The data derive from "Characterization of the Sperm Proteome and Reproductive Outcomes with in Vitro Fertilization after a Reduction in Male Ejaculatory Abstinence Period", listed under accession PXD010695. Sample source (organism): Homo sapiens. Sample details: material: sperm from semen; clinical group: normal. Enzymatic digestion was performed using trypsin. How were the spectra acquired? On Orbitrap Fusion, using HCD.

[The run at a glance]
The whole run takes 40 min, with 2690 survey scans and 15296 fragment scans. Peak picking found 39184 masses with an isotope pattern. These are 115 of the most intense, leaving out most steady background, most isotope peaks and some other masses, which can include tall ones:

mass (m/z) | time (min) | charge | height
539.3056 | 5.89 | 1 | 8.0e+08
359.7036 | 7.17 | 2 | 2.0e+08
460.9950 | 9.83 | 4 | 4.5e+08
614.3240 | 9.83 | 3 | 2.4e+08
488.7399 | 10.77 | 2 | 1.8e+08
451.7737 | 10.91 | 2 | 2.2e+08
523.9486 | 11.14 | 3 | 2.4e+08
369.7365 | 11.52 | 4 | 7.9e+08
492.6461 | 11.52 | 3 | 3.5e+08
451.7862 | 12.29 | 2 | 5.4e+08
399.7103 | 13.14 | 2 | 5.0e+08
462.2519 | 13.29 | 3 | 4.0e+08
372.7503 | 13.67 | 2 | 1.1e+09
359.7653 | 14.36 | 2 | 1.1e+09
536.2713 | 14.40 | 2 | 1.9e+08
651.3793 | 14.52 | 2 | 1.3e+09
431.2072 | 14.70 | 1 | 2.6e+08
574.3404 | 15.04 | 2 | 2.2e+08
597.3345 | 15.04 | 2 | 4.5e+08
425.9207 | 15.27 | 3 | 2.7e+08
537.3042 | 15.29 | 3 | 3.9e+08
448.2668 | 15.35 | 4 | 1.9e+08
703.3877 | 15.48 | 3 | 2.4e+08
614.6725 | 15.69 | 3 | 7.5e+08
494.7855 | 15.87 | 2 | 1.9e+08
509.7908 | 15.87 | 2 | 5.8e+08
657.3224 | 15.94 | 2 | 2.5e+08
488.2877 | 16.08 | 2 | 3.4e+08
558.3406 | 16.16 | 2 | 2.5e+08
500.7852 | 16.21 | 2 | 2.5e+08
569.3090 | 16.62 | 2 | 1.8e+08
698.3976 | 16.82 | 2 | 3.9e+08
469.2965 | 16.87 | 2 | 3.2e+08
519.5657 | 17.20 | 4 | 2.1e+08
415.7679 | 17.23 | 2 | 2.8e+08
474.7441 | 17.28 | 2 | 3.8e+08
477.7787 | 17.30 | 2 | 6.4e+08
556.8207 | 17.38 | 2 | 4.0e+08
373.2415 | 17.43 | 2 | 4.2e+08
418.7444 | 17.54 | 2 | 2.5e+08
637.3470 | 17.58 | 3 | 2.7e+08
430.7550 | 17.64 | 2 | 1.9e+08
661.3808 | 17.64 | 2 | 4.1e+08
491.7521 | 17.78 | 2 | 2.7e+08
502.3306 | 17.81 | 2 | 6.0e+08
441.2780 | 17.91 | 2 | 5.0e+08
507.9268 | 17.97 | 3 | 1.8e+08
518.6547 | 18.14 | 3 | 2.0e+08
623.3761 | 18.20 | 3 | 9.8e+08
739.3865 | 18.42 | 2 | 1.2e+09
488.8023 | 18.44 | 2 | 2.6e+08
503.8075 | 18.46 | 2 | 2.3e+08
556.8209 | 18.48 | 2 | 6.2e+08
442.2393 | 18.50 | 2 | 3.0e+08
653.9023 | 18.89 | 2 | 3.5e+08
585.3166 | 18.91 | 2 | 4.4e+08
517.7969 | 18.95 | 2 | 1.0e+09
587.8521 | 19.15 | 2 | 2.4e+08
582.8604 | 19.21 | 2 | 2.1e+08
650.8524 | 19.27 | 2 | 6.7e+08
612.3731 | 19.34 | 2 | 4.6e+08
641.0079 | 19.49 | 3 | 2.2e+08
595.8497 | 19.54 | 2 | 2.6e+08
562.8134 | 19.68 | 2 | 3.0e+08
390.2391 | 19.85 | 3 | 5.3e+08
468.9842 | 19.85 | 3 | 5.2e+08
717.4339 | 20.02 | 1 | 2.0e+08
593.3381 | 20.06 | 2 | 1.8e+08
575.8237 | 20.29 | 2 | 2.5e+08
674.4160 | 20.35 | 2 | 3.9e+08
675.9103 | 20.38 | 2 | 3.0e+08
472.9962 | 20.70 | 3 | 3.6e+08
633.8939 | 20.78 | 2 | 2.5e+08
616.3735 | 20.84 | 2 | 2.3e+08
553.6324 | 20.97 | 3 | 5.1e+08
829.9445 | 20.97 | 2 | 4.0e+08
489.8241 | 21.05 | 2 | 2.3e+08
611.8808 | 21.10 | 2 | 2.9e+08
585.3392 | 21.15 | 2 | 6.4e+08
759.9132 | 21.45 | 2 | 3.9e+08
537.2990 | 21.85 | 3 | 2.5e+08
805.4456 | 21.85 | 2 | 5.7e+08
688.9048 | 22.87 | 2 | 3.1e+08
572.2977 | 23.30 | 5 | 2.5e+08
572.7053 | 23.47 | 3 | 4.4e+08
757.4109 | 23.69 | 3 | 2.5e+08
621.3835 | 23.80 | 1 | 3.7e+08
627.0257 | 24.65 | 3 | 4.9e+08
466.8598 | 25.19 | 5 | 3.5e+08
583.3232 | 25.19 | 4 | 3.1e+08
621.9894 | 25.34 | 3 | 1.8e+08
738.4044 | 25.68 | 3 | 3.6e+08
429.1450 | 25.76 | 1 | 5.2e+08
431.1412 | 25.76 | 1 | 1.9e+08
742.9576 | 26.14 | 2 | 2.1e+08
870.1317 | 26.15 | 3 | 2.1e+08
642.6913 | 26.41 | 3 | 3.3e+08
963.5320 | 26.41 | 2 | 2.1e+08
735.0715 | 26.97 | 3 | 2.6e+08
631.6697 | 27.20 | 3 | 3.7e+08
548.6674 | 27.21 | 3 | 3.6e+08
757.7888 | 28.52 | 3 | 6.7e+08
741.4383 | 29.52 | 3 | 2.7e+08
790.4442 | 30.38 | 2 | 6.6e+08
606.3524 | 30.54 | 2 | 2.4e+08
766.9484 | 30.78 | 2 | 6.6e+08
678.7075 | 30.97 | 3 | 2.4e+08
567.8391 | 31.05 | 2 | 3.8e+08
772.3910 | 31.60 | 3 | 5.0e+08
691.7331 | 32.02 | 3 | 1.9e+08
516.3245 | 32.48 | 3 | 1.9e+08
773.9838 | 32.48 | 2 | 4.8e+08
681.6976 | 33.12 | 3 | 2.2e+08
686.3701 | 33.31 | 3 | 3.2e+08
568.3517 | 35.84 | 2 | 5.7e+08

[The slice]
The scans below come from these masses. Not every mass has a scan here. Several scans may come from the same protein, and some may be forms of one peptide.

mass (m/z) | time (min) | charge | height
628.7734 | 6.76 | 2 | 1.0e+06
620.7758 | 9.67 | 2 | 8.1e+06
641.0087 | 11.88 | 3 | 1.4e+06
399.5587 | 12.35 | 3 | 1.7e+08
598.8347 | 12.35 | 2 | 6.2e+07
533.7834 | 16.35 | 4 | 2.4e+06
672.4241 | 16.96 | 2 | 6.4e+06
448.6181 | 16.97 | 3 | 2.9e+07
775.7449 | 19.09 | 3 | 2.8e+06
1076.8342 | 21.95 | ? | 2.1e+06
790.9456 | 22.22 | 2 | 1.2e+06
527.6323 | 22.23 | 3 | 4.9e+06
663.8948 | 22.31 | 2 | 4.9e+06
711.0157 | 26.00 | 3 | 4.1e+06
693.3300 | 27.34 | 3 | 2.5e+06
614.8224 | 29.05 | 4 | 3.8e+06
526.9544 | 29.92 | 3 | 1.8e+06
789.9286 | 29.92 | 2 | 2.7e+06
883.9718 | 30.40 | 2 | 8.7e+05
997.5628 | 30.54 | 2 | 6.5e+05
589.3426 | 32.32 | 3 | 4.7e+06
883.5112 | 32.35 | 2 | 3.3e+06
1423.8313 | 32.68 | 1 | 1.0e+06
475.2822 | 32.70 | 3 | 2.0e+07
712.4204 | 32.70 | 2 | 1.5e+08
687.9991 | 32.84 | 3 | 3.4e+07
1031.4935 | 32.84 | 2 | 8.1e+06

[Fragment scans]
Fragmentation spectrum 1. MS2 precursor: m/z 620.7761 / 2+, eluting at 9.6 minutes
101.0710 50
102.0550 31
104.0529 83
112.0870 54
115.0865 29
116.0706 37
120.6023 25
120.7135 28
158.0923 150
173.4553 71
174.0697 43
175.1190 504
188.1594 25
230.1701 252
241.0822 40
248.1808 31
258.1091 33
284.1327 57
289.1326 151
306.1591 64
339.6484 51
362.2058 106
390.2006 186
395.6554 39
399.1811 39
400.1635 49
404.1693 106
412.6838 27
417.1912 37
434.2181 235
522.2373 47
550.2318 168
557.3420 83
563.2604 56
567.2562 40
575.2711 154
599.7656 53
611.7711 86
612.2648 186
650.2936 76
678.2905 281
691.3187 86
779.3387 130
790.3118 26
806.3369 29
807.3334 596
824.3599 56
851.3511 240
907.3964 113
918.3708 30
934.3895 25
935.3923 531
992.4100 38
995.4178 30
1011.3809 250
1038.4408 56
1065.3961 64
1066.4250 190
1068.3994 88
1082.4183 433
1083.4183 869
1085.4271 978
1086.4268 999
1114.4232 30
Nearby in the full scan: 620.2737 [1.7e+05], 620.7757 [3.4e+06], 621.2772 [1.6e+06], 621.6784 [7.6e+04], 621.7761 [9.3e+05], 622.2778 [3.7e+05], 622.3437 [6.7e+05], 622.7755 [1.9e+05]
Annotation: y1 +R at 175.1190 | y2 +M at 306.1591 | y3 +Q at 434.2181 | y4 +E at 563.2604 | y5 +Q at 691.3187 | y6 +C(+57.02) at 851.3511 | b1 +(+229.16)-C(+57.02) at 390.2006 | b2 +C(+57.02) at 550.2318 | b3 +Q at 678.2905 | b4 +E at 807.3334 | b5 +Q at 935.3923 | b6 +M at 1066.4250 | y1-NH3 at 158.0923 | y2-NH3 at 289.1326 | y3-NH3 at 417.1912 | b4-NH3 at 790.3118 | b5-NH3 at 918.3708 | a1 at 362.2058 | a2 at 522.2373 | a3 at 650.2936 | a4 at 779.3387 | a5 at 907.3964 | a6 at 1038.4408 | p-H2O++ at 611.7711 | p-NH3++ at 612.2648 | int(QE) at 258.1091 | immonium Q at 101.0710 | immonium E at 102.0550 | immonium M at 104.0529 | immonium R-NH3 at 112.0870 | intact tag at 230.1701
Assignment: (+229.16)-C(+57.02)C(+57.02)QEQMR
Confidence in the match: near certain, 99%
Could also be: none found

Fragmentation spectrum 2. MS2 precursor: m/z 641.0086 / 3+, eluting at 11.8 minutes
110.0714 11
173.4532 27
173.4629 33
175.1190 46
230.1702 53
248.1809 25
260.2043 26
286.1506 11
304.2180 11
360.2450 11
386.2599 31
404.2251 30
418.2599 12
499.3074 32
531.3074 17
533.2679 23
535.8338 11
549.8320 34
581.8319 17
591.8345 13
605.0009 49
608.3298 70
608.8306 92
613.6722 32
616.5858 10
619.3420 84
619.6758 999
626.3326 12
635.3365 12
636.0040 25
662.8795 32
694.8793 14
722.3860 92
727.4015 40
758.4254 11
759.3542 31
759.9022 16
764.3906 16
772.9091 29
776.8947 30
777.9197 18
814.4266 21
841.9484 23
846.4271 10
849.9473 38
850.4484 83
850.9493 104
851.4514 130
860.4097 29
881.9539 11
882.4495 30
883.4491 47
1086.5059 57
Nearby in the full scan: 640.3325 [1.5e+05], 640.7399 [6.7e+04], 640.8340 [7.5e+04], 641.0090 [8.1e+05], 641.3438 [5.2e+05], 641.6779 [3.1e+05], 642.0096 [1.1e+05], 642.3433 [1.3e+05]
Annotation: y1 +R at 175.1190 | y3 +TQ at 404.2251 | y4 +E at 533.2679 | y7 +TPE at 860.4097 | y9 +PE at 1086.5059 | y10++ +K(+229.16) at 722.3860 | y11++ +T at 772.9091 | b3++ +(+229.16)-M(+15.99)TK(+229.16) at 418.2599 | b5++ +PE at 531.3074 | b6++ +T at 581.8319 | b8++ +PE at 694.8793 | y2-NH3 at 286.1506 | y11-NH3++ at 764.3906 | p-CH4SO+++ at 619.6758 | p-NH3+++ at 635.3365 | intact tag at 230.1702
Assignment: (+229.16)-M(+15.99)TK(+229.16)PETPEETQR
Confidence in the match: near certain, 99%
Could also be: none found

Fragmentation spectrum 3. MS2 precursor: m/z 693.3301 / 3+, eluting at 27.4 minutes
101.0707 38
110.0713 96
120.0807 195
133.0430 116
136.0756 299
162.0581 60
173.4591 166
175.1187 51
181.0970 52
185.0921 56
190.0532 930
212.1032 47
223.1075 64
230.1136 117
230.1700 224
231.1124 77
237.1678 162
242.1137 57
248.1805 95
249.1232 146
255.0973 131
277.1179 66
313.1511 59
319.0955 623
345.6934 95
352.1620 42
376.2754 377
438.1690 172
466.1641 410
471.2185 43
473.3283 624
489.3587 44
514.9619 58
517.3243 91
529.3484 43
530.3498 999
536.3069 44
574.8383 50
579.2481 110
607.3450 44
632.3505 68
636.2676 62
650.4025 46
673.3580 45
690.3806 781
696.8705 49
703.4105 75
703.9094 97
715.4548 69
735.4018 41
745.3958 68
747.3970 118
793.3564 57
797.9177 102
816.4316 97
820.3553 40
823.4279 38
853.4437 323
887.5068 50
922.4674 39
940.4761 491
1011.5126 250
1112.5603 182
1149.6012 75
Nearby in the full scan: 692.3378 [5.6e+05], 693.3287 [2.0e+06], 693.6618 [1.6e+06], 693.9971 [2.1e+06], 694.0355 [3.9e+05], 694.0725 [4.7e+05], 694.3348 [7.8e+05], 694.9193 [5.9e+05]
Annotation: y1 +K(+229.16) at 376.2754 | y2 +P at 473.3283 | y2++ at 237.1678 | y3 +G at 530.3498 | y4 +C(+57.02) at 690.3806 | y4++ at 345.6934 | y5 +Y at 853.4437 | y6 +S at 940.4761 | y7 +A at 1011.5126 | y8 +T at 1112.5603 | b1 +(+42.01)-M(+15.99) at 190.0532 | b2 +E at 319.0955 | b3 +F at 466.1641 | b4 +L at 579.2481 | b5 +G at 636.2676 | y4-NH3 at 673.3580 | y6-H2O at 922.4674 | b2-CH4SO at 255.0973 | b7-H2O at 820.3553 | a1 at 162.0581 | a3 at 438.1690 | int(TQ-H2O) at 212.1032 | int(TQ) at 230.1136 | int(EF-CO) at 249.1232 | int(EF) at 277.1179 | immonium Q at 101.0707 | immonium F at 120.0807 | immonium C(cam) at 133.0430 | immonium Y at 136.0756 | intact tag at 230.1700
Assignment: (+42.01)-M(+15.99)EFLGTTQTASYC(+57.02)GPK(+229.16)
Confidence in the match: near certain, 99%
Could also be: none found

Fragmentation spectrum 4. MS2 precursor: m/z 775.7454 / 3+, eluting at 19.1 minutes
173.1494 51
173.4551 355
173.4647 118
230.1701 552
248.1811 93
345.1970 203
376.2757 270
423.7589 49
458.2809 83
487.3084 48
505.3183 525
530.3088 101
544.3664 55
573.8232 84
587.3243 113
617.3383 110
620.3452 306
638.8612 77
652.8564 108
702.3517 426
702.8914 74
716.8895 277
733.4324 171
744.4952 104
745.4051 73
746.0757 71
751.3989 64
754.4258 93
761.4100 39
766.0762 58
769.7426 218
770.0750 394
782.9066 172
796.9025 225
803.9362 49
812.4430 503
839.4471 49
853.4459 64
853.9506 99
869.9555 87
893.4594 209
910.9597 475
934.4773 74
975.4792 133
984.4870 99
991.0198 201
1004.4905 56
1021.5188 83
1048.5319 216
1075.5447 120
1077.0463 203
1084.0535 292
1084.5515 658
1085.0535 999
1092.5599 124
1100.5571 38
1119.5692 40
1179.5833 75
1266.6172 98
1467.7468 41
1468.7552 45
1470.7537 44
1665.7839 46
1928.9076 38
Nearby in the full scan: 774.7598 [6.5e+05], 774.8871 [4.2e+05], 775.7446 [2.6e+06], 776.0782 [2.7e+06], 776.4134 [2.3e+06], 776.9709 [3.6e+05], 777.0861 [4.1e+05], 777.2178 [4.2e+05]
Annotation: y1 +K(+229.16) at 376.2757 | y2 +E at 505.3183 | y3 +D at 620.3452 | y4 +I at 733.4324 | y5 +C(+57.02) at 893.4594 | y6 +Q at 1021.5188 | y7 +A at 1092.5599 | y8 +S at 1179.5833 | y9 +S at 1266.6172 | y10++ +K(+229.16) at 812.4430 | y11++ +D at 869.9555 | y12++ +E at 934.4773 | y13++ +L at 991.0198 | b1 +(+229.16)-D at 345.1970 | b2 +L at 458.2809 | b3 +E at 587.3243 | b4 +D at 702.3517 | b5++ +K(+229.16) at 530.3088 | b6++ +S at 573.8232 | b7++ +S at 617.3383 | b8++ +A at 652.8564 | b9++ +Q at 716.8895 | b10++ +C(+57.02) at 796.9025 | b11++ +I at 853.4459 | b12++ +D at 910.9597 | b13++ +E at 975.4792 | y2-H2O at 487.3084 | y6-NH3 at 1004.4905 | y10-NH3++ at 803.9362 | p-H2O+++ at 769.7426 | p-NH3+++ at 770.0750 | intact tag at 230.1701 | b11++ iso1 at 853.9506
Assignment: (+229.16)-DLEDK(+229.16)SSAQC(+57.02)IDEK(+229.16)
Confidence in the match: near certain, 99%
Could also be: none found

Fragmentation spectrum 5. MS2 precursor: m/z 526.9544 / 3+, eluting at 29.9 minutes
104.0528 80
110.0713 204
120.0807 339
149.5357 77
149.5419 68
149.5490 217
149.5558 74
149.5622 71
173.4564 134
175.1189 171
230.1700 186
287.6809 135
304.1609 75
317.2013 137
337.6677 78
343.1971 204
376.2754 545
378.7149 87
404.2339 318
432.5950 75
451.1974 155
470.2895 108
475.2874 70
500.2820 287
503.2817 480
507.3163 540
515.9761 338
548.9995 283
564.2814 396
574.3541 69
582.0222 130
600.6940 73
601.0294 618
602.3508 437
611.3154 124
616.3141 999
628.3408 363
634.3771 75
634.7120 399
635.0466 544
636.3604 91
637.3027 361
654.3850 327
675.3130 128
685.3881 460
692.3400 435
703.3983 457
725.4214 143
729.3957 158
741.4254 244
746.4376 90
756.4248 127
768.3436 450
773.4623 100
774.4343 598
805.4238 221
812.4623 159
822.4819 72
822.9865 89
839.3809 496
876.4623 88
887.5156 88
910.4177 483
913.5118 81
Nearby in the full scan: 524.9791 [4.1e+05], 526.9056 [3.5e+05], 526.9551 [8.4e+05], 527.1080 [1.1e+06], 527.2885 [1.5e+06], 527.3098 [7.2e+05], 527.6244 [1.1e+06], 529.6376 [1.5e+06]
Annotation: y1 +R at 175.1189 | y2 +E at 304.1609 | y3 +M(+15.99) at 451.1974 | y4 +L at 564.2814 | y5 +Q at 692.3400 | y6 +L at 805.4238 | y7 +A at 876.4623 | b1 +(+229.16)-S at 317.2013 | b2 +W at 503.2817 | b3 +V at 602.3508 | b4 +T at 703.3983 | b5 +A at 774.4343 | b6 +L at 887.5156 | y4-CH4SO at 500.2820 | y5-CH4SO at 628.3408 | y5-NH3 at 675.3130 | y5-H2O++ at 337.6677 | y6-CH4SO at 741.4254 | y7-CH4SO at 812.4623 | y8-CH4SO at 913.5118 | b4-H2O at 685.3881 | b5-H2O at 756.4248 | a2 at 475.2874 | a3 at 574.3541 | a5 at 746.4376 | immonium M at 104.0528 | intact tag at 230.1700
Assignment: (+229.16)-SWVTALQLM(+15.99)ER
Confidence in the match: near certain, 99%
Could also be: none found

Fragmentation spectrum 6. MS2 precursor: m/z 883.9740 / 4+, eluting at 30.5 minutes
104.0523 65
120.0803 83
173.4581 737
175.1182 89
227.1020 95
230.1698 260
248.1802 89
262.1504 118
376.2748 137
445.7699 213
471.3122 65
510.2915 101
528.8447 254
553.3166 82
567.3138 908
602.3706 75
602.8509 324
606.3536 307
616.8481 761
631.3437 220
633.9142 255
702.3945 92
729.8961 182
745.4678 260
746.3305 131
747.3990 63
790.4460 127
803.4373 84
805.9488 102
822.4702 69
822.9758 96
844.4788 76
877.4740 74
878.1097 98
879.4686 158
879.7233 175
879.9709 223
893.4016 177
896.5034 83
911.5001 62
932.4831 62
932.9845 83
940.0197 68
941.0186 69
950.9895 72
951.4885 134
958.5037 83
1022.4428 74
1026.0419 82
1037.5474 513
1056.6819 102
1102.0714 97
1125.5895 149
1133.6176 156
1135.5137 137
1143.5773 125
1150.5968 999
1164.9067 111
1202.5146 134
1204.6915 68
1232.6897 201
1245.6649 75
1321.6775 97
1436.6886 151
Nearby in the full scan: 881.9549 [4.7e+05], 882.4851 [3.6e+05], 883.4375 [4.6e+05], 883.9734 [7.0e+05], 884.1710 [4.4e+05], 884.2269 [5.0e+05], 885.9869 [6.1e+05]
Annotation: y1 +R at 175.1182 | y2 +S at 262.1504 | y6 at 746.3305 | y7 +F at 893.4016 | y8 +E at 1022.4428 | y11++ +IK(+229.16)L at 803.4373 | y13++ +EE at 932.4831 | y15++ +PL at 1037.5474 | y16++ +E at 1102.0714 | y17++ +P at 1150.5968 | y20++ +ENV at 1321.6775 | b4++ at 445.7699 | b5++ +E at 510.2915 | b6 +N at 1133.6176 | b6++ at 567.3138 | b7 +V at 1232.6897 | b7++ at 616.8481 | b9++ +PE at 729.8961 | a7 at 1204.6915 | p-NH3++++ at 879.4686 | int(PE) at 227.1020 | immonium F at 120.0803 | intact tag at 230.1698 | p-NH3++++ iso1 at 879.7233 | p-NH3++++ iso2 at 879.9709 | y13++ iso1 at 932.9845
Assignment: (+229.16)-K(+229.16)STDENVPEPLEEIK(+229.16)LEFPEEESR selected as M+1
Confidence in the match: near certain, 99%
Could also be: none found

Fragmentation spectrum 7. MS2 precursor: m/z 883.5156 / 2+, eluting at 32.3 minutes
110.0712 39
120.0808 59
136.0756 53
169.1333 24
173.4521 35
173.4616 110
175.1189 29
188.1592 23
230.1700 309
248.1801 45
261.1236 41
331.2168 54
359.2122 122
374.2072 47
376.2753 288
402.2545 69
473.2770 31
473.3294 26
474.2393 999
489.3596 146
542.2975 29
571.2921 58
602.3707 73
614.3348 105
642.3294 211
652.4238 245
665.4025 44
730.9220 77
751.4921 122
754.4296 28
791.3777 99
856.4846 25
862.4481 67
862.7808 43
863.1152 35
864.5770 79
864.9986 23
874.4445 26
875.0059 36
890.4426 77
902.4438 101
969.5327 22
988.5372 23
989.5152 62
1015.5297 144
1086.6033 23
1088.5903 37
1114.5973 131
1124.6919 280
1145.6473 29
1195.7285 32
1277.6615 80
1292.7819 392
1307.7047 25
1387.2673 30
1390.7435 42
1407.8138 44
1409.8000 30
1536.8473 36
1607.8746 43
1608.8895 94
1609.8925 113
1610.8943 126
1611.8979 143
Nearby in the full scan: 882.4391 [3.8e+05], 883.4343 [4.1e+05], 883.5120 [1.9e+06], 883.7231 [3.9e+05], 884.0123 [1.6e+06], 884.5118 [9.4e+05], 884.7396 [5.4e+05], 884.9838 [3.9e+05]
Annotation: y1 +K(+229.16) at 376.2753 | y2 +L at 489.3596 | y3 +Y at 652.4238 | y4 +V at 751.4921 | y5 +L at 864.5770 | y7 +PY at 1124.6919 | y8 +A at 1195.7285 | y9 +P at 1292.7819 | y10 +D at 1407.8138 | b1 +(+229.16)-E at 359.2122 | b2 +D at 474.2393 | b3 +P at 571.2921 | b4 +A at 642.3294 | b6 +PY at 902.4438 | b7 +L at 1015.5297 | b8 +V at 1114.5973 | b9 +Y at 1277.6615 | b10 +L at 1390.7435 | a1 at 331.2168 | a4 at 614.3348 | a6 at 874.4445 | a8 at 1086.6033 | int(PY) at 261.1236 | int(PYL) at 374.2072 | int(PYLV) at 473.2770 | int(PAPYL) at 542.2975 | immonium Y at 136.0756 | intact tag at 230.1700
Assignment: (+229.16)-EDPAPYLVYLK(+229.16)
Confidence in the match: very likely, 90%
Could also be: none found

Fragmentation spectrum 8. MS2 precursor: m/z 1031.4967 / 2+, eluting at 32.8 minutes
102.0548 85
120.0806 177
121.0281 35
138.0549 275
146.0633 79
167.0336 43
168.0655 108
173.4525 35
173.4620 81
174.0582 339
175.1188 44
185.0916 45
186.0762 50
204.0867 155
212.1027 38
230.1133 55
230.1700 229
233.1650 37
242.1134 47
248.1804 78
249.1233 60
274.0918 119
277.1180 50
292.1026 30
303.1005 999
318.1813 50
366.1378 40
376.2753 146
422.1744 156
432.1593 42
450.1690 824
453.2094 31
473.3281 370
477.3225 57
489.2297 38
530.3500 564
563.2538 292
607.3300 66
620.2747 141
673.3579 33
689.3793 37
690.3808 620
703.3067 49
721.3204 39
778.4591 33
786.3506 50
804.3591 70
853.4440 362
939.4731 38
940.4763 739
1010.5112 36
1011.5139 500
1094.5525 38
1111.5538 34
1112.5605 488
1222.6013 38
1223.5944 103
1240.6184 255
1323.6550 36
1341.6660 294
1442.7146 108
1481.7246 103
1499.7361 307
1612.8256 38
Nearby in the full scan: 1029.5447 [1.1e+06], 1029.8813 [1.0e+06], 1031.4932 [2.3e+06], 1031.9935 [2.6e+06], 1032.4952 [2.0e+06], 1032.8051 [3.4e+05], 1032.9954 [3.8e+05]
Against scan 3, this peptide measures about 15.99 Da lighter. Shared peaks include that scan's y1, y2, y3, y4, y5, y6, y7 and y8. Moved by the same mass: scan 3's b1 to 174.0582, b2 to 303.1005, b3 to 450.1690, b4 to 563.2538, b5 to 620.2747.
Annotation: y1 +K(+229.16) at 376.2753 | y2 +P at 473.3281 | y3 +G at 530.3500 | y4 +C(+57.02) at 690.3808 | y5 +Y at 853.4440 | y6 +S at 940.4763 | y7 +A at 1011.5139 | y8 +T at 1112.5605 | y9 +Q at 1240.6184 | y10 +T at 1341.6660 | y11 +T at 1442.7146 | y12 +G at 1499.7361 | y13 +L at 1612.8256 | b1 +(+42.01)-M at 174.0582 | b2 +E at 303.1005 | b3 +F at 450.1690 | b4 +L at 563.2538 | b5 +G at 620.2747 | b6 +T at 721.3204 | y4-NH3 at 673.3579 | y8-H2O at 1094.5525 | y9-H2O at 1222.6013 | y9-NH3 at 1223.5944 | y10-H2O at 1323.6550 | y12-H2O at 1481.7246 | b3-H2O at 432.1593 | b6-H2O at 703.3067 | b7-H2O at 804.3591 | a1 at 146.0633 | a3 at 422.1744 | int(TQ-H2O) at 212.1027 | int(TQ) at 230.1133 | int(EF-CO) at 249.1233 | int(EF) at 277.1180 | int(FLG) at 318.1813 | immonium E at 102.0548 | immonium F at 120.0806 | intact tag at 230.1700
Assignment: (+42.01)-MEFLGTTQTASYC(+57.02)GPK(+229.16)
Confidence in the match: near certain, 99%
Could also be: none found

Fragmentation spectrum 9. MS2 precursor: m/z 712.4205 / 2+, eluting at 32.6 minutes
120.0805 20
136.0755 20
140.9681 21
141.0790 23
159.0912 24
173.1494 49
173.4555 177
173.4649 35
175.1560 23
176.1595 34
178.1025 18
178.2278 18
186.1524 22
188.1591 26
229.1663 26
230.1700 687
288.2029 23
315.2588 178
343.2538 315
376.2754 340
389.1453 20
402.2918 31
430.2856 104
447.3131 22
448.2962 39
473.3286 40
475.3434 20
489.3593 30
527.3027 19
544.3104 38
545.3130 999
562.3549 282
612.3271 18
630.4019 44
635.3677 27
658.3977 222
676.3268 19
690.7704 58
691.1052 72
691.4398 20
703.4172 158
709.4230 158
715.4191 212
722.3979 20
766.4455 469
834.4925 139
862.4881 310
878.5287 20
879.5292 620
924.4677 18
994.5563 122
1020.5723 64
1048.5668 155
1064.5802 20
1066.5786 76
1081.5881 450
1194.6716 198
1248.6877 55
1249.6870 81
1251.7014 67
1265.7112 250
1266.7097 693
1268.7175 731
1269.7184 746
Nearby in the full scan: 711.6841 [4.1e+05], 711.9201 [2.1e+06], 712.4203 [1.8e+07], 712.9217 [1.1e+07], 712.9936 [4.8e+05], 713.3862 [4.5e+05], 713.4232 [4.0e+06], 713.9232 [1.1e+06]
Annotation: y1 +K(+229.16) at 376.2754 | y2 +W at 562.3549 | y3 +F at 709.4230 | y4 +G at 766.4455 | y5 +I at 879.5292 | y6 +D at 994.5563 | y7 +S at 1081.5881 | b1 +(+229.16)-L at 343.2538 | b2 +S at 430.2856 | b3 +D at 545.3130 | b4 +I at 658.3977 | b5 +G at 715.4191 | b6 +F at 862.4881 | b7 +W at 1048.5668 | b3-H2O at 527.3027 | a1 at 315.2588 | a2 at 402.2918 | a4 at 630.4019 | a6 at 834.4925 | a7 at 1020.5723 | p-H2O++ at 703.4172 | immonium F at 120.0805 | immonium W at 159.0912 | intact tag at 230.1700
Assignment: (+229.16)-LSDIGFWK(+229.16)
Confidence in the match: near certain, 99%
Could also be: none found

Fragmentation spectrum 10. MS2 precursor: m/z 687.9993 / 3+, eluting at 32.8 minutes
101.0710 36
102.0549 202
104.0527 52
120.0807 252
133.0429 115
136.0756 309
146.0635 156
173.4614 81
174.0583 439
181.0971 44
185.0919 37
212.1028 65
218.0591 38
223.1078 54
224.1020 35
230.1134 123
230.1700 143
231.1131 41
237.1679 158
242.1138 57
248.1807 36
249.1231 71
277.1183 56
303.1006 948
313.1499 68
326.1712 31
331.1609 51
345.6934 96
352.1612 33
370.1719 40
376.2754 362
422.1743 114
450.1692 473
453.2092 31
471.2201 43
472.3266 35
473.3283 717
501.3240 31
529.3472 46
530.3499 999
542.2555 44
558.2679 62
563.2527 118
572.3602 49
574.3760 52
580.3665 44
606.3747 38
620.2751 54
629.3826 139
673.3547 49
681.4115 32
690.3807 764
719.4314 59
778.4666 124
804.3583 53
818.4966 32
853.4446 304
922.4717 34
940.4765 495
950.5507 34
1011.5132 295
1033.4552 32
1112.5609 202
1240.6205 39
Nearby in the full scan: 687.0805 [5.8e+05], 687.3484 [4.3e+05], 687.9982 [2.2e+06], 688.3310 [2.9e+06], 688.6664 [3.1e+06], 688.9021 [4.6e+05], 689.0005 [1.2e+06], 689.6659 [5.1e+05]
Same neutral mass as scan 8, at another charge and at about the same time. The peaks in common include that scan's y2, y3, y4, y5, y6, y7, y8 and y9.
Annotation: y1 +K(+229.16) at 376.2754 | y2 +P at 473.3283 | y2++ at 237.1679 | y3 +G at 530.3499 | y4 +C(+57.02) at 690.3807 | y4++ at 345.6934 | y5 +Y at 853.4446 | y6 +S at 940.4765 | y7 +A at 1011.5132 | y8 +T at 1112.5609 | y9 +Q at 1240.6205 | b1 +(+42.01)-M at 174.0583 | b2 +E at 303.1006 | b3 +F at 450.1692 | b4 +L at 563.2527 | b5 +G at 620.2751 | y4-NH3 at 673.3547 | y6-H2O at 922.4717 | b7-H2O at 804.3583 | a1 at 146.0635 | a3 at 422.1743 | int(TQ-H2O) at 212.1028 | int(C(+57.02)G) at 218.0591 | int(TQ) at 230.1134 | int(EF-CO) at 249.1231 | int(EF) at 277.1183 | int(TTQ-H2O) at 313.1499 | int(TTQ) at 331.1609 | immonium Q at 101.0710 | immonium E at 102.0549 | immonium M at 104.0527 | immonium F at 120.0807 | immonium C(cam) at 133.0429 | immonium Y at 136.0756 | intact tag at 230.1700
Assignment: (+42.01)-MEFLGTTQTASYC(+57.02)GPK(+229.16)
Confidence in the match: near certain, 99%
Could also be: none found

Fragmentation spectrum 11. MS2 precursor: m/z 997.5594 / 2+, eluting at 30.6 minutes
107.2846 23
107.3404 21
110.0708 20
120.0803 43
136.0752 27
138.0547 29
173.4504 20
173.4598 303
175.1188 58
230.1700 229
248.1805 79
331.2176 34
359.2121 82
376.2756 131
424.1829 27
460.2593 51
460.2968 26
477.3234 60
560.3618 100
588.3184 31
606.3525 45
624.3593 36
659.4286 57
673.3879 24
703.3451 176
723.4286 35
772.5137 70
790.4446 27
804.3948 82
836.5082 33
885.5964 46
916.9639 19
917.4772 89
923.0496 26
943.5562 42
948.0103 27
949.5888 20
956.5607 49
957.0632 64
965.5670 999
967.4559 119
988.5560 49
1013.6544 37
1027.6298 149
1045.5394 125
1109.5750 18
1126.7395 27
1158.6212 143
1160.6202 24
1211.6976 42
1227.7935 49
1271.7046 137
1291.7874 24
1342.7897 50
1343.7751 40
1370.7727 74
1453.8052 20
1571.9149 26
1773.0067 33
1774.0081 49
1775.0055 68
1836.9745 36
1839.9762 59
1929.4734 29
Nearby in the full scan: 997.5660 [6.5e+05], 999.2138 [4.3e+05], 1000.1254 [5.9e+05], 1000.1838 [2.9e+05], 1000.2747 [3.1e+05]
Annotation: y1 +K(+229.16) at 376.2756 | y2 +T at 477.3234 | y3 +M(+15.99) at 624.3593 | y4 +V at 723.4286 | y5 +L at 836.5082 | y6 +L at 949.5888 | y9 +TLQ at 1291.7874 | b1 +(+229.16)-E at 359.2121 | b2 +T at 460.2593 | b3 +Q at 588.3184 | b4 +D at 703.3451 | b5 +T at 804.3948 | b6 +L at 917.4772 | b7 +Q at 1045.5394 | b8 +L at 1158.6212 | b9 +L at 1271.7046 | b10 +V at 1370.7727 | y2-NH3 at 460.2968 | y3-CH4SO at 560.3618 | y3-H2O at 606.3525 | y4-CH4SO at 659.4286 | y5-CH4SO at 772.5137 | y6-CH4SO at 885.5964 | y7-CH4SO at 1013.6544 | y8-CH4SO at 1126.7395 | y9-CH4SO at 1227.7935 | y12-CH4SO at 1571.9149 | b11-CH4SO at 1453.8052 | a1 at 331.2176 | p-CH4SO++ at 965.5670 | p-H2O++ at 988.5560 | intact tag at 230.1700
Assignment: (+229.16)-ETQDTLQLLVM(+15.99)TK(+229.16)
Confidence in the match: very likely, 90%
Could also be: none found

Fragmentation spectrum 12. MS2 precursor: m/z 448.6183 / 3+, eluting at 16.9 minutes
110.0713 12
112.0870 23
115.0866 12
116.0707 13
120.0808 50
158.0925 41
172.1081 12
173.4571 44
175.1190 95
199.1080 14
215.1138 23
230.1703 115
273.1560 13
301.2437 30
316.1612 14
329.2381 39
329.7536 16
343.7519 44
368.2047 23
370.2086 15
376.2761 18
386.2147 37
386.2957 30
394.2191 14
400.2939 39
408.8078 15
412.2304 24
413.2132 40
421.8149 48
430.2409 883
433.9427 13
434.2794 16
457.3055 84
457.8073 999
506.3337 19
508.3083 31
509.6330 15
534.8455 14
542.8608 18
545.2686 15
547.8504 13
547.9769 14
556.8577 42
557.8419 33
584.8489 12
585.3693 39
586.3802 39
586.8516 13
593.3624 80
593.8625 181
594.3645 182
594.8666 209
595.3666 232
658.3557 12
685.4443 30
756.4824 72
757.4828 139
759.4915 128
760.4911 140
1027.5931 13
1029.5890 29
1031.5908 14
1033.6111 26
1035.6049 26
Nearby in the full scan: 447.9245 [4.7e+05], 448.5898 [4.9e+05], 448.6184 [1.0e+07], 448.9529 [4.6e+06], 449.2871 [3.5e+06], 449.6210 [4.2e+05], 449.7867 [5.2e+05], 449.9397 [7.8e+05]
Annotation: y1 +R at 175.1190 | y4 +PTG at 430.2409 | y5 +D at 545.2686 | y6 +L at 658.3557 | y7++ +K(+229.16) at 508.3083 | b1 +(+229.16)-V at 329.2381 | b2++ +K(+229.16) at 343.7519 | b3++ +L at 400.2939 | b4++ +D at 457.8073 | b5++ +P at 506.3337 | b6++ +T at 556.8577 | b7++ +G at 585.3693 | y1-NH3 at 158.0925 | y2-NH3 at 215.1138 | y3-NH3 at 316.1612 | y4-H2O at 412.2304 | y4-NH3 at 413.2132 | b6-H2O++ at 547.8504 | a1 at 301.2437 | int(PT) at 199.1080 | int(K(+229.16)LD) at 586.3802 | immonium R-NH3 at 112.0870 | intact tag at 230.1703
Assignment: (+229.16)-VK(+229.16)LDPTGR
Confidence in the match: near certain, 99%
Could also be: none found

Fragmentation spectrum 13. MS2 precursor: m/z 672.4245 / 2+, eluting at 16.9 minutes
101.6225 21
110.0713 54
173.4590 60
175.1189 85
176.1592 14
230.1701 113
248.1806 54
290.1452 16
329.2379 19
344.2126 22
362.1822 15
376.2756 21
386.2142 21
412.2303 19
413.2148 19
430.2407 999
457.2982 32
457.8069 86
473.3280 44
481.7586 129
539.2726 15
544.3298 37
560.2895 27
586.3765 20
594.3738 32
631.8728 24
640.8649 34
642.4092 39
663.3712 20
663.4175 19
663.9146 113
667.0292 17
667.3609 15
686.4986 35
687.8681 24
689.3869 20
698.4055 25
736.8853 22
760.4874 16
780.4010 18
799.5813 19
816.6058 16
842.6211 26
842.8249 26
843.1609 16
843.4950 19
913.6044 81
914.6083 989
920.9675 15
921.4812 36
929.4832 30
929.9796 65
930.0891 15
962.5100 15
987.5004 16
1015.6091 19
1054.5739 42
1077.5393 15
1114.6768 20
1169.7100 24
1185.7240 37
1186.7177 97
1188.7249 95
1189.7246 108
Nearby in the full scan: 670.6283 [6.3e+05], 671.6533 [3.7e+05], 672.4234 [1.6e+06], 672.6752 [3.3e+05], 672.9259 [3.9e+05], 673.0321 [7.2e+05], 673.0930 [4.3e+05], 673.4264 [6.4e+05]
The same neutral mass as scan 12, in a different charge state and at about the same time. Recurring here: that scan's b1, b4++, y1 and y4.
Annotation: y1 +R at 175.1189 | y4 +PTG at 430.2407 | y7 +K(+229.16)LD at 1015.6091 | b1 +(+229.16)-V at 329.2379 | b2 +K(+229.16) at 686.4986 | b3 +L at 799.5813 | b4 +D at 914.6083 | b4++ at 457.8069 | y4-H2O at 412.2303 | y4-NH3 at 413.2148 | p-H2O++ at 663.4175 | p-NH3++ at 663.9146 | int(K(+229.16)LD) at 586.3765 | intact tag at 230.1701
Assignment: (+229.16)-VK(+229.16)LDPTGR
Confidence in the match: near certain, 98%
Could also be: none found

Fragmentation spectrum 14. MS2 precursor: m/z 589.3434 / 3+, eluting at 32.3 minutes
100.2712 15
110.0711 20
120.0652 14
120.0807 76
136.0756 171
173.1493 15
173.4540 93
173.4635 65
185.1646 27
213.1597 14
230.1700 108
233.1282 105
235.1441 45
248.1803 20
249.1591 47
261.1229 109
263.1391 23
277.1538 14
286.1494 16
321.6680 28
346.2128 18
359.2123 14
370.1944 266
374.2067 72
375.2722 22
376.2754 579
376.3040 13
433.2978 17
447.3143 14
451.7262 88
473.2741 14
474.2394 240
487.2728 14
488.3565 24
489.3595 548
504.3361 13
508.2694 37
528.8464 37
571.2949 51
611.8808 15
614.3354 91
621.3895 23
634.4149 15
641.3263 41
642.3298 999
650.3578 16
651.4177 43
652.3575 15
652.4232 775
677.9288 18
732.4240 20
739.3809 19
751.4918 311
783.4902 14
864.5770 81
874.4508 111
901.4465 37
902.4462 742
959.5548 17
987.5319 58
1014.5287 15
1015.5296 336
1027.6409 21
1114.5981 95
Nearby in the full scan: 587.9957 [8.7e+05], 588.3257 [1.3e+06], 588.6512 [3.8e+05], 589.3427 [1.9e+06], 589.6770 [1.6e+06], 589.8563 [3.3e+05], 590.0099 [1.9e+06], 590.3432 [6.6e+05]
The same neutral mass as scan 7, in a different charge state and at about the same time. The peaks in common include scan 7's b6, b7, b8, y1, y2, y3, y4 and y5.
Annotation: y1 +K(+229.16) at 376.2754 | y2 +L at 489.3595 | y3 +Y at 652.4232 | y4 +V at 751.4918 | y5 +L at 864.5770 | y6 +Y at 1027.6409 | b1 +(+229.16)-E at 359.2123 | b2 +D at 474.2394 | b3 +P at 571.2949 | b4 +A at 642.3298 | b5 +P at 739.3809 | b6 +Y at 902.4462 | b7 +L at 1015.5296 | b8 +V at 1114.5981 | y3-H2O at 634.4149 | a4 at 614.3354 | a6 at 874.4508 | a7 at 987.5319 | int(LV-CO) at 185.1646 | int(LV) at 213.1597 | int(PY-CO) at 233.1282 | int(VY-CO) at 235.1441 | int(YL-CO) at 249.1591 | int(PY) at 261.1229 | int(VY) at 263.1391 | int(YL) at 277.1538 | int(PYL) at 374.2067 | int(PYLV) at 473.2741 | immonium Y at 136.0756 | intact tag at 230.1700
Assignment: (+229.16)-EDPAPYLVYLK(+229.16)
Confidence in the match: near certain, 99%
Could also be: none found

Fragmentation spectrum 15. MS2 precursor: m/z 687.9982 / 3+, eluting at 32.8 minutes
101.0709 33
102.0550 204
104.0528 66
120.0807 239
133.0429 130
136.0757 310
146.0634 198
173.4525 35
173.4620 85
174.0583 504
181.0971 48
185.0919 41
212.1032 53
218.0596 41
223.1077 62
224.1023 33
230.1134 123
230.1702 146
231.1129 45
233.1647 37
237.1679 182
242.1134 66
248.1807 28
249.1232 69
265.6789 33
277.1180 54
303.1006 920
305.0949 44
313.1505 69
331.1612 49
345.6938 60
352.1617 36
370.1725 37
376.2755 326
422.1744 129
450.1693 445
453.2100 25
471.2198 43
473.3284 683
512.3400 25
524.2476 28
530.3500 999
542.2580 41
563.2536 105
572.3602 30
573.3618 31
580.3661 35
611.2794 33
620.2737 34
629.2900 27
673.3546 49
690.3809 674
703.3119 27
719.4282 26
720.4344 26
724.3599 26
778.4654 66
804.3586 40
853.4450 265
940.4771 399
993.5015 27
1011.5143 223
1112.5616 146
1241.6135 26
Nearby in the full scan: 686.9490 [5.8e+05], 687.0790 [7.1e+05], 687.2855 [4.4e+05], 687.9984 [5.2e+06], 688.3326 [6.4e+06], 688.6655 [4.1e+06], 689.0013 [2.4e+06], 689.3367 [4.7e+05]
Same precursor as scan 10 and at about the same time. Recurring here: that scan's y2++, y3, y4, y4++, y5, y6, y7 and y8.
Annotation: y1 +K(+229.16) at 376.2755 | y2 +P at 473.3284 | y2++ at 237.1679 | y3 +G at 530.3500 | y3++ at 265.6789 | y4 +C(+57.02) at 690.3809 | y4++ at 345.6938 | y5 +Y at 853.4450 | y6 +S at 940.4771 | y7 +A at 1011.5143 | y8 +T at 1112.5616 | b1 +(+42.01)-M at 174.0583 | b2 +E at 303.1006 | b3 +F at 450.1693 | b4 +L at 563.2536 | b5 +G at 620.2737 | y3-H2O at 512.3400 | y4-NH3 at 673.3546 | y7-H2O at 993.5015 | b6-H2O at 703.3119 | b7-H2O at 804.3586 | a1 at 146.0634 | a3 at 422.1744 | int(TQ-H2O) at 212.1032 | int(C(+57.02)G) at 218.0596 | int(TQ) at 230.1134 | int(EF-CO) at 249.1232 | int(EF) at 277.1180 | int(TTQ-H2O) at 313.1505 | int(TTQ) at 331.1612 | immonium Q at 101.0709 | immonium E at 102.0550 | immonium M at 104.0528 | immonium F at 120.0807 | immonium C(cam) at 133.0429 | immonium Y at 136.0757 | intact tag at 230.1702
Assignment: (+42.01)-MEFLGTTQTASYC(+57.02)GPK(+229.16)
Confidence in the match: near certain, 99%
Could also be: none found

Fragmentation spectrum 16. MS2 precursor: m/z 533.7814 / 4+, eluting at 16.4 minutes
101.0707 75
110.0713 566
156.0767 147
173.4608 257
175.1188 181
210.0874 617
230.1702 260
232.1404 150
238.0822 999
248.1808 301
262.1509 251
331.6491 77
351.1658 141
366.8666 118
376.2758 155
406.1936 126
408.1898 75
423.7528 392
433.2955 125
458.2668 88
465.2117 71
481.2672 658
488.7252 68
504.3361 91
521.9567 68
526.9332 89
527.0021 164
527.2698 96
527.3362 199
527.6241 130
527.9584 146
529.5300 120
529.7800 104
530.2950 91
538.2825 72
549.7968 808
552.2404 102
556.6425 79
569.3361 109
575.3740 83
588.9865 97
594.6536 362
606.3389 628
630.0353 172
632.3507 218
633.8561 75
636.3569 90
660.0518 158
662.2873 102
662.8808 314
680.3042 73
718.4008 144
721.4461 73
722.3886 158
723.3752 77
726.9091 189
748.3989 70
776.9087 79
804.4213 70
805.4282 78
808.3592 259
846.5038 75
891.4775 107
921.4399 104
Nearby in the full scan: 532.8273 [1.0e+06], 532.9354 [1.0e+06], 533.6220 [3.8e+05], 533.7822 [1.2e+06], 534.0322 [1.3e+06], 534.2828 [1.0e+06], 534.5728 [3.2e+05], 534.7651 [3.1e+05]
Annotation: no ion series assigned
Assignment: unassigned

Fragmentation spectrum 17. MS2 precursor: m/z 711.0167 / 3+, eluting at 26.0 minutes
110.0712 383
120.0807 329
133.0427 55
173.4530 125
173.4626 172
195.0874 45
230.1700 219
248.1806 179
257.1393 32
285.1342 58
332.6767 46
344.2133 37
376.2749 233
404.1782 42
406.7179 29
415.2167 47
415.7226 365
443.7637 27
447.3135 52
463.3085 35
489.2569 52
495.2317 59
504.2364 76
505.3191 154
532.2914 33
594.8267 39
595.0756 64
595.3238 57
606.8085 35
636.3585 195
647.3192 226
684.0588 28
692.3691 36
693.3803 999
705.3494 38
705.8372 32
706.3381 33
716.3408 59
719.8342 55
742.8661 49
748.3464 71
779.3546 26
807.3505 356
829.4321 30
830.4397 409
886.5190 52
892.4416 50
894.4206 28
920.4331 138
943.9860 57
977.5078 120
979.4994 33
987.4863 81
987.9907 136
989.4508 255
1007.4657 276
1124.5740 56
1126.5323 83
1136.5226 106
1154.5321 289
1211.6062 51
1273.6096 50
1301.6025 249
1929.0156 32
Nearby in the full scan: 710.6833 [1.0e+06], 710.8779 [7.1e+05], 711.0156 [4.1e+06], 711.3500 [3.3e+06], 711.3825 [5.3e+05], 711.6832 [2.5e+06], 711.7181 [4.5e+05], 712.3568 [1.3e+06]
Annotation: y1 +K(+229.16) at 376.2749 | y2 +E at 505.3191 | y3 +M at 636.3585 | y4 +G at 693.3803 | y5 +H at 830.4397 | y5++ at 415.7226 | y6 +F at 977.5078 | y6++ at 489.2569 | y7 +F at 1124.5740 | y8 +S at 1211.6062 | y10++ +C(+57.02)I at 742.8661 | y13++ +TSD at 894.4206 | b1 +(+229.16)-N at 344.2133 | b3 +TS at 532.2914 | b4 +D at 647.3192 | b5 +C(+57.02) at 807.3505 | b6 +I at 920.4331 | b7 +S at 1007.4657 | b8 +F at 1154.5321 | b9 +F at 1301.6025 | b10++ +H at 719.8342 | b11++ +G at 748.3464 | y5-H2O++ at 406.7179 | b7-H2O at 989.4508 | b8-H2O at 1136.5226 | a5 at 779.3546 | a6 at 892.4416 | a8 at 1126.5323 | a9 at 1273.6096 | int(HG) at 195.0874 | int(FH-CO) at 257.1393 | int(FH) at 285.1342 | immonium H at 110.0712 | immonium F at 120.0807 | immonium C(cam) at 133.0427 | intact tag at 230.1700
Assignment: (+229.16)-NTSDC(+57.02)ISFFHGMEK(+229.16)
Confidence in the match: near certain, 99%
Could also be: none found

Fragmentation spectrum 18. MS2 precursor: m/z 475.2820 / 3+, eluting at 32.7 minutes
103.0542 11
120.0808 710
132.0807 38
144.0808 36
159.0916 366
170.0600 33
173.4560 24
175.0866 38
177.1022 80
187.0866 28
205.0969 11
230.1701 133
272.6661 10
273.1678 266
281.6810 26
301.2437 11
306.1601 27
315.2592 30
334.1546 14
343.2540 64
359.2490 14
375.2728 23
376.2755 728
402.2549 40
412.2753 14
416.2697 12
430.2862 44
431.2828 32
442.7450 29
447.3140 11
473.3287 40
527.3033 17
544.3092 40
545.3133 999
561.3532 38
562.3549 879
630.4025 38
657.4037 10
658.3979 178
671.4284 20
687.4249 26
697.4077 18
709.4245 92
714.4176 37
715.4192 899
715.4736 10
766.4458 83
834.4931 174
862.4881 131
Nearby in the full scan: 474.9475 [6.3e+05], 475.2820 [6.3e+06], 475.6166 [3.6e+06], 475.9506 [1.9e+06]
The same neutral mass as scan 9, at another charge and at about the same time. The peaks in common include scan 9's b3, b4, b5, b6, y1, y2, y3 and y4.
Annotation: y1 +K(+229.16) at 376.2755 | y2 +W at 562.3549 | y2++ at 281.6810 | y3 +F at 709.4245 | y4 +G at 766.4458 | b1 +(+229.16)-L at 343.2540 | b2 +S at 430.2862 | b3 +D at 545.3133 | b4 +I at 658.3979 | b5 +G at 715.4192 | b6 +F at 862.4881 | y1-NH3 at 359.2490 | y2-NH3++ at 273.1678 | b2-H2O at 412.2753 | b3-H2O at 527.3033 | b5-H2O at 697.4077 | a1 at 315.2592 | a4 at 630.4025 | a5 at 687.4249 | a6 at 834.4931 | int(GF-CO) at 177.1022 | int(GF) at 205.0969 | int(FW-CO) at 306.1601 | int(FW) at 334.1546 | immonium F at 120.0808 | immonium W at 159.0916 | intact tag at 230.1701
Assignment: (+229.16)-LSDIGFWK(+229.16)
Confidence in the match: near certain, 99%
Could also be: none found

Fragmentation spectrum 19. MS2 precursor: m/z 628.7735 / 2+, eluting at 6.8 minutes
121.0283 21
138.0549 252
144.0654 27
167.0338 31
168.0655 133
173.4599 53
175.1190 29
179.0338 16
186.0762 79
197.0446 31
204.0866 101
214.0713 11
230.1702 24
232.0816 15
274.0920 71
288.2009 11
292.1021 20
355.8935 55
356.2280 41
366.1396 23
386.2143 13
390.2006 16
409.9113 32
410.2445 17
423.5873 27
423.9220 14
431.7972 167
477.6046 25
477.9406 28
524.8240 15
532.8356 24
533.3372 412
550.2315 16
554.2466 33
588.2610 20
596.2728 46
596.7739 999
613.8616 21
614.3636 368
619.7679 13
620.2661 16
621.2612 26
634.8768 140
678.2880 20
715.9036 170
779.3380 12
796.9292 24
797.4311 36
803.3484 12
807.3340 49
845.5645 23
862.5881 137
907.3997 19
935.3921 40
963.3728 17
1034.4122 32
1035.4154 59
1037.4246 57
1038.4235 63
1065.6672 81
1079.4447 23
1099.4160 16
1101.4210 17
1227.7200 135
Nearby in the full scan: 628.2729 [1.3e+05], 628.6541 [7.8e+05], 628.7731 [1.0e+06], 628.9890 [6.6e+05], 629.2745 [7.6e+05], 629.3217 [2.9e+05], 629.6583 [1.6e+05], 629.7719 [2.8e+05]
Compared with scan 1, this peptide measures about 15.99 Da heavier. Recurring here: that scan's b1, b2, b3, b4, b5 and y1.
Annotation: y1 +R at 175.1190 | b1 +(+229.16)-C(+57.02) at 390.2006 | b2 +C(+57.02) at 550.2315 | b3 +Q at 678.2880 | b4 +E at 807.3340 | b5 +Q at 935.3921 | y3-CH4SO at 386.2143 | y6-CH4SO at 803.3484 | a4 at 779.3380 | a5 at 907.3997 | p-CH4SO++ at 596.7739 | p-H2O++ at 619.7679 | intact tag at 230.1702 | p-H2O++ iso1 at 620.2661
Assignment: (+229.16)-C(+57.02)C(+57.02)QEQM(+15.99)R
Confidence in the match: very likely, 90%
Could also be: none found

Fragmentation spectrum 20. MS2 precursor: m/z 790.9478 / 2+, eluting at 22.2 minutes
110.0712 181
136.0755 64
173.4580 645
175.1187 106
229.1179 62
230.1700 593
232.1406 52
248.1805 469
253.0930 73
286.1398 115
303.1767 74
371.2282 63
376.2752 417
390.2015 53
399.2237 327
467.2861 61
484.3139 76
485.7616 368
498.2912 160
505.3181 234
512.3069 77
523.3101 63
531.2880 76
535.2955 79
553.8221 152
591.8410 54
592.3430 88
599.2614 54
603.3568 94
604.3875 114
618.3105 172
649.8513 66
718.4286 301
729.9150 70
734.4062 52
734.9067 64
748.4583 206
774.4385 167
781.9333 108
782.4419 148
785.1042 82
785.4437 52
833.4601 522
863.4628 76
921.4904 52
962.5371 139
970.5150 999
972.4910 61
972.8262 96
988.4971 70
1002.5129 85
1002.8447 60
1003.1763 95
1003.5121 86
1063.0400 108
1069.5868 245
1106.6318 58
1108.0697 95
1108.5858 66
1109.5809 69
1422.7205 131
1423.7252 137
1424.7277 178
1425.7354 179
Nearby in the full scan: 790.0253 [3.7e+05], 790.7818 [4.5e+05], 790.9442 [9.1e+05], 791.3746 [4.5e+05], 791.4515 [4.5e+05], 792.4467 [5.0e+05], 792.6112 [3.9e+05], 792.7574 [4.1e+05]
Annotation: y1 +K(+229.16) at 376.2752 | y2 +E at 505.3181 | y3 +V at 604.3875 | y4 +N at 718.4286 | y5 +D at 833.4601 | y6 +H at 970.5150 | y6++ at 485.7616 | y7 +V at 1069.5868 | y7++ at 535.2955 | y8++ +L at 591.8410 | y11++ +GID at 734.4062 | b4 at 399.2237 | b5 +L at 512.3069 | b8 +VHD at 863.4628 | a4 at 371.2282 | a5 at 484.3139 | p-H2O++ at 781.9333 | int(ID) at 229.1179 | int(HD) at 253.0930 | int(GID) at 286.1398 | immonium H at 110.0712 | intact tag at 230.1700 | y11++ iso1 at 734.9067 | p-H2O++ iso1 at 782.4419
Assignment: IGIDLVHDNVEK(+229.16)
Confidence in the match: near certain, 99%
Could also be: none found

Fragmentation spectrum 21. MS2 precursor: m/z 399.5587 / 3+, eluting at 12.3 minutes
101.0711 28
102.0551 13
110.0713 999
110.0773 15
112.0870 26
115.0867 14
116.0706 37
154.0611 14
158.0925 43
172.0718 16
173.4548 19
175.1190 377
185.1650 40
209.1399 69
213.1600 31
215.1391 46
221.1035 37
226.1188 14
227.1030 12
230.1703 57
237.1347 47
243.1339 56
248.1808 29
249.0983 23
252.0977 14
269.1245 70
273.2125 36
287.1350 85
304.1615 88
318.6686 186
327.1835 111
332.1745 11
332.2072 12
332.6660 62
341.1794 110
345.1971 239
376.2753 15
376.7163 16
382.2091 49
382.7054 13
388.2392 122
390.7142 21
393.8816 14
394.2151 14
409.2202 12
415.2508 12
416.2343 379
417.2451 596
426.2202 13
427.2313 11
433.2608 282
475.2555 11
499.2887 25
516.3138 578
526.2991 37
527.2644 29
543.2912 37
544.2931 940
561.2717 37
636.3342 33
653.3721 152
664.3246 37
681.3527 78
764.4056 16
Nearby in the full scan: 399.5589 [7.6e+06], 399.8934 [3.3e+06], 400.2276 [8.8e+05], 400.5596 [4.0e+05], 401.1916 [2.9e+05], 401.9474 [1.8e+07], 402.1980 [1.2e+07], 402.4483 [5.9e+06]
Annotation: y1 +R at 175.1190 | y2 +E at 304.1615 | y3 +L at 417.2451 | y4 +V at 516.3138 | y5 +H at 653.3721 | b1 +(+229.16)-D at 345.1971 | b2 +A at 416.2343 | b3 +Q at 544.2931 | b4 +H at 681.3527 | b4++ at 341.1794 | b5++ +V at 390.7142 | y1-NH3 at 158.0925 | y2-NH3 at 287.1350 | y4-NH3 at 499.2887 | y6-NH3 at 764.4056 | y6-NH3++ at 382.7054 | b3-NH3 at 527.2644 | b4-NH3 at 664.3246 | b4-H2O++ at 332.1745 | b4-NH3++ at 332.6660 | a2 at 388.2392 | p-NH3+++ at 393.8816 | int(VL-CO) at 185.1650 | int(HV-CO) at 209.1399 | int(VL) at 213.1600 | int(LE-CO) at 215.1391 | int(HV) at 237.1347 | int(LE) at 243.1339 | immonium Q at 101.0711 | immonium E at 102.0551 | immonium H at 110.0713 | immonium R-NH3 at 112.0870 | intact tag at 230.1703 | p-NH3+++ iso1 at 394.2151
Assignment: (+229.16)-DAQHVLER
Confidence in the match: near certain, 99%
Could also be: none found

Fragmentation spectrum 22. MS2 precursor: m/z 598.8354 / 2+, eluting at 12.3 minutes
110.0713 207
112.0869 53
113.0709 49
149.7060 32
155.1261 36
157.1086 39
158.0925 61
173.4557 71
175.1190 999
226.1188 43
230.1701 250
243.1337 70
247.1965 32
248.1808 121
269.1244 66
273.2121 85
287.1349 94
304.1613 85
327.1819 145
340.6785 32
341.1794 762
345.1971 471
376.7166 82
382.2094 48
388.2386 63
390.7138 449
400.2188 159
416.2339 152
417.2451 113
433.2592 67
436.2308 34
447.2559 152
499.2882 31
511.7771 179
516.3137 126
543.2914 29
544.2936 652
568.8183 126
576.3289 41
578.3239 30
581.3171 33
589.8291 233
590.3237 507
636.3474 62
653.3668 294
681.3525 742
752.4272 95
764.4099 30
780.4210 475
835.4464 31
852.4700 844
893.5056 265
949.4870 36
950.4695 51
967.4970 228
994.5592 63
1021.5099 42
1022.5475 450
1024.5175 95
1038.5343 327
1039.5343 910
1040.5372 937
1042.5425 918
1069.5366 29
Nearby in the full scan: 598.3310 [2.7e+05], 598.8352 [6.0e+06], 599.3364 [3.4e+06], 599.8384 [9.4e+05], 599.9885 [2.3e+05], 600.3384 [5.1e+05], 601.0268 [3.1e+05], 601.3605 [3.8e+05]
The same neutral mass as scan 21, at another charge and at about the same time. Recurring here: that scan's b4, b4++, b5++, y1, y2, y3, y4 and y5.
Annotation: y1 +R at 175.1190 | y2 +E at 304.1613 | y3 +L at 417.2451 | y4 +V at 516.3137 | y5 +H at 653.3668 | y7 +AQ at 852.4700 | b1 +(+229.16)-D at 345.1971 | b2 +A at 416.2339 | b3 +Q at 544.2936 | b4 +H at 681.3525 | b4++ at 341.1794 | b5 +V at 780.4210 | b5++ at 390.7138 | b6 +L at 893.5056 | b6++ at 447.2559 | b7 +E at 1022.5475 | b7++ at 511.7771 | y1-H2O at 157.1086 | y1-NH3 at 158.0925 | y2-NH3 at 287.1349 | y3-NH3 at 400.2188 | y4-NH3 at 499.2882 | y5-NH3 at 636.3474 | y6-NH3 at 764.4099 | y7-NH3 at 835.4464 | a2 at 388.2386 | a5 at 752.4272 | p-H2O++ at 589.8291 | p-NH3++ at 590.3237 | int(LE) at 243.1337 | int(AQHV) at 436.2308 | immonium H at 110.0713 | immonium R-NH3 at 112.0869 | intact tag at 230.1701
Assignment: (+229.16)-DAQHVLER
Confidence in the match: near certain, 99%
Could also be: none found

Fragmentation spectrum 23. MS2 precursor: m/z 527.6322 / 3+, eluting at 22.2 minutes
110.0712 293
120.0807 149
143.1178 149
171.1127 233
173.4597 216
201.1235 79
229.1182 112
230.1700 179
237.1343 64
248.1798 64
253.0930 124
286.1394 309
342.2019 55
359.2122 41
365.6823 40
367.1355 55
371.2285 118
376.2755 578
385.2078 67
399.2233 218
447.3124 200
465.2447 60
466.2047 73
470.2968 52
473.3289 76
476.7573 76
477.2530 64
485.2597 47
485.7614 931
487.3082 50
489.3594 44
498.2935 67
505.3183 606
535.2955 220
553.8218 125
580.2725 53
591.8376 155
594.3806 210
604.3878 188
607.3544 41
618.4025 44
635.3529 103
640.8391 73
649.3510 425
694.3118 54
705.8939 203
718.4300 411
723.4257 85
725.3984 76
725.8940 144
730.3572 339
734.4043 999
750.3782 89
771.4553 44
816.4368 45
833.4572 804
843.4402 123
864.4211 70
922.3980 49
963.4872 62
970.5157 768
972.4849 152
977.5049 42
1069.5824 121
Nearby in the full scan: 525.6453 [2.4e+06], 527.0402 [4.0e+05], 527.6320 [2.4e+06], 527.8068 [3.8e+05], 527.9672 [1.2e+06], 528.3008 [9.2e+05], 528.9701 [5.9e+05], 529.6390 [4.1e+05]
Same neutral mass as scan 20, at another charge and at about the same time. Shared peaks include that scan's y4, y5, y6, y6++, y7, y7++, y8++ and y11++.
Annotation: y1 +K(+229.16) at 376.2755 | y2 +E at 505.3183 | y3 +V at 604.3878 | y4 +N at 718.4300 | y5 +D at 833.4572 | y6 +H at 970.5157 | y6++ at 485.7614 | y7 +V at 1069.5824 | y7++ at 535.2955 | y8++ +L at 591.8376 | y9++ +D at 649.3510 | y10++ +I at 705.8939 | y11++ +G at 734.4043 | b2 +IG at 171.1127 | b4 +ID at 399.2233 | b9 at 977.5049 | y2-H2O at 487.3082 | y5-NH3 at 816.4368 | y6-H2O++ at 476.7573 | y6-NH3++ at 477.2530 | y9-NH3++ at 640.8391 | y11-H2O++ at 725.3984 | y11-NH3++ at 725.8940 | a2 at 143.1178 | a4 at 371.2285 | int(ID-CO) at 201.1235 | int(ID) at 229.1182 | int(VH) at 237.1343 | int(HD) at 253.0930 | int(GID) at 286.1394 | int(IDL) at 342.2019 | int(HDN) at 367.1355 | int(DLVH) at 465.2447 | int(VHDN) at 466.2047 | immonium H at 110.0712 | intact tag at 230.1700
Assignment: IGIDLVHDNVEK(+229.16)
Confidence in the match: near certain, 99%
Could also be: none found

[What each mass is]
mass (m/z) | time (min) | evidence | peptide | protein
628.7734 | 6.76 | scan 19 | (+229.16)-C(+57.02)C(+57.02)QEQM(+15.99)R | TEKT5
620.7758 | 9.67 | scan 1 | (+229.16)-C(+57.02)C(+57.02)QEQMR | TEKT5
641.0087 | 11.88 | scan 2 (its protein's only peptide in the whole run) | (+229.16)-M(+15.99)TK(+229.16)PETPEETQR | SAMD15 (rests on one peptide)
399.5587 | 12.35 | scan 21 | (+229.16)-DAQHVLER | TEKT5
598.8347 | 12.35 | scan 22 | (+229.16)-DAQHVLER | TEKT5
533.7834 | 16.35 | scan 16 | unknown | -
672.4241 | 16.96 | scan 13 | (+229.16)-VK(+229.16)LDPTGR | MAN2C1
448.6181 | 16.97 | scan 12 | (+229.16)-VK(+229.16)LDPTGR | MAN2C1
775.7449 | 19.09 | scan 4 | (+229.16)-DLEDK(+229.16)SSAQC(+57.02)IDEK(+229.16) | TEKT5
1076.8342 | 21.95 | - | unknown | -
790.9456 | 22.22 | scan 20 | IGIDLVHDNVEK(+229.16) | TEKT5
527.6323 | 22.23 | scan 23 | IGIDLVHDNVEK(+229.16) | TEKT5
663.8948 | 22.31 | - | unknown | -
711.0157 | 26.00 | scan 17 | (+229.16)-NTSDC(+57.02)ISFFHGMEK(+229.16) | TEKT5
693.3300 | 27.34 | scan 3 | (+42.01)-M(+15.99)EFLGTTQTASYC(+57.02)GPK(+229.16) | TEKT5
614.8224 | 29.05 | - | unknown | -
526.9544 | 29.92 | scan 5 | (+229.16)-SWVTALQLM(+15.99)ER | MAN2C1
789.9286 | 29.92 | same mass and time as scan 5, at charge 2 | (+229.16)-SWVTALQLM(+15.99)ER | MAN2C1
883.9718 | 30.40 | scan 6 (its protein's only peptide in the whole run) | (+229.16)-K(+229.16)STDENVPEPLEEIK(+229.16)LEFPEEESR selected as M+1 | SAMD15 (rests on one peptide)
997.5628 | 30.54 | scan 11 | (+229.16)-ETQDTLQLLVM(+15.99)TK(+229.16) | TEKT5
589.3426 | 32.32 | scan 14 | (+229.16)-EDPAPYLVYLK(+229.16) | PRSS37
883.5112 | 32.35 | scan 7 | (+229.16)-EDPAPYLVYLK(+229.16) | PRSS37
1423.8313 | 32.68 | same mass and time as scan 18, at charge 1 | (+229.16)-LSDIGFWK(+229.16) | TEKT5
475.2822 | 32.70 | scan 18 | (+229.16)-LSDIGFWK(+229.16) | TEKT5
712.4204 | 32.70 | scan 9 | (+229.16)-LSDIGFWK(+229.16) | TEKT5
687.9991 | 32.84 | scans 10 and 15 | (+42.01)-MEFLGTTQTASYC(+57.02)GPK(+229.16) | TEKT5
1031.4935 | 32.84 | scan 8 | (+42.01)-MEFLGTTQTASYC(+57.02)GPK(+229.16) | TEKT5

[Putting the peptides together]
- Scans 1, 3, 4, 8, 9, 10, 11, 15, 17, 18, 19, 20, 21, 22 and 23: 8 peptides of Tektin-5 (TEKT5, Q96M29). These scans cover residues 1-16, 145-152, 201-212, 223-229, 244-265, 271-284 and 435-447 of its 485 residues.
- Scans 2 and 6: 2 peptides of Sterile alpha motif domain-containing protein 15 (SAMD15, Q9P1V8). These scans cover residues 235-246 and 319-342 of its 674 residues.
- Scans 5, 12 and 13: 2 peptides of Alpha-mannosidase 2C1 (MAN2C1, Q9NTJ4). These scans cover residues 279-289 and 696-703 of its 1040 residues.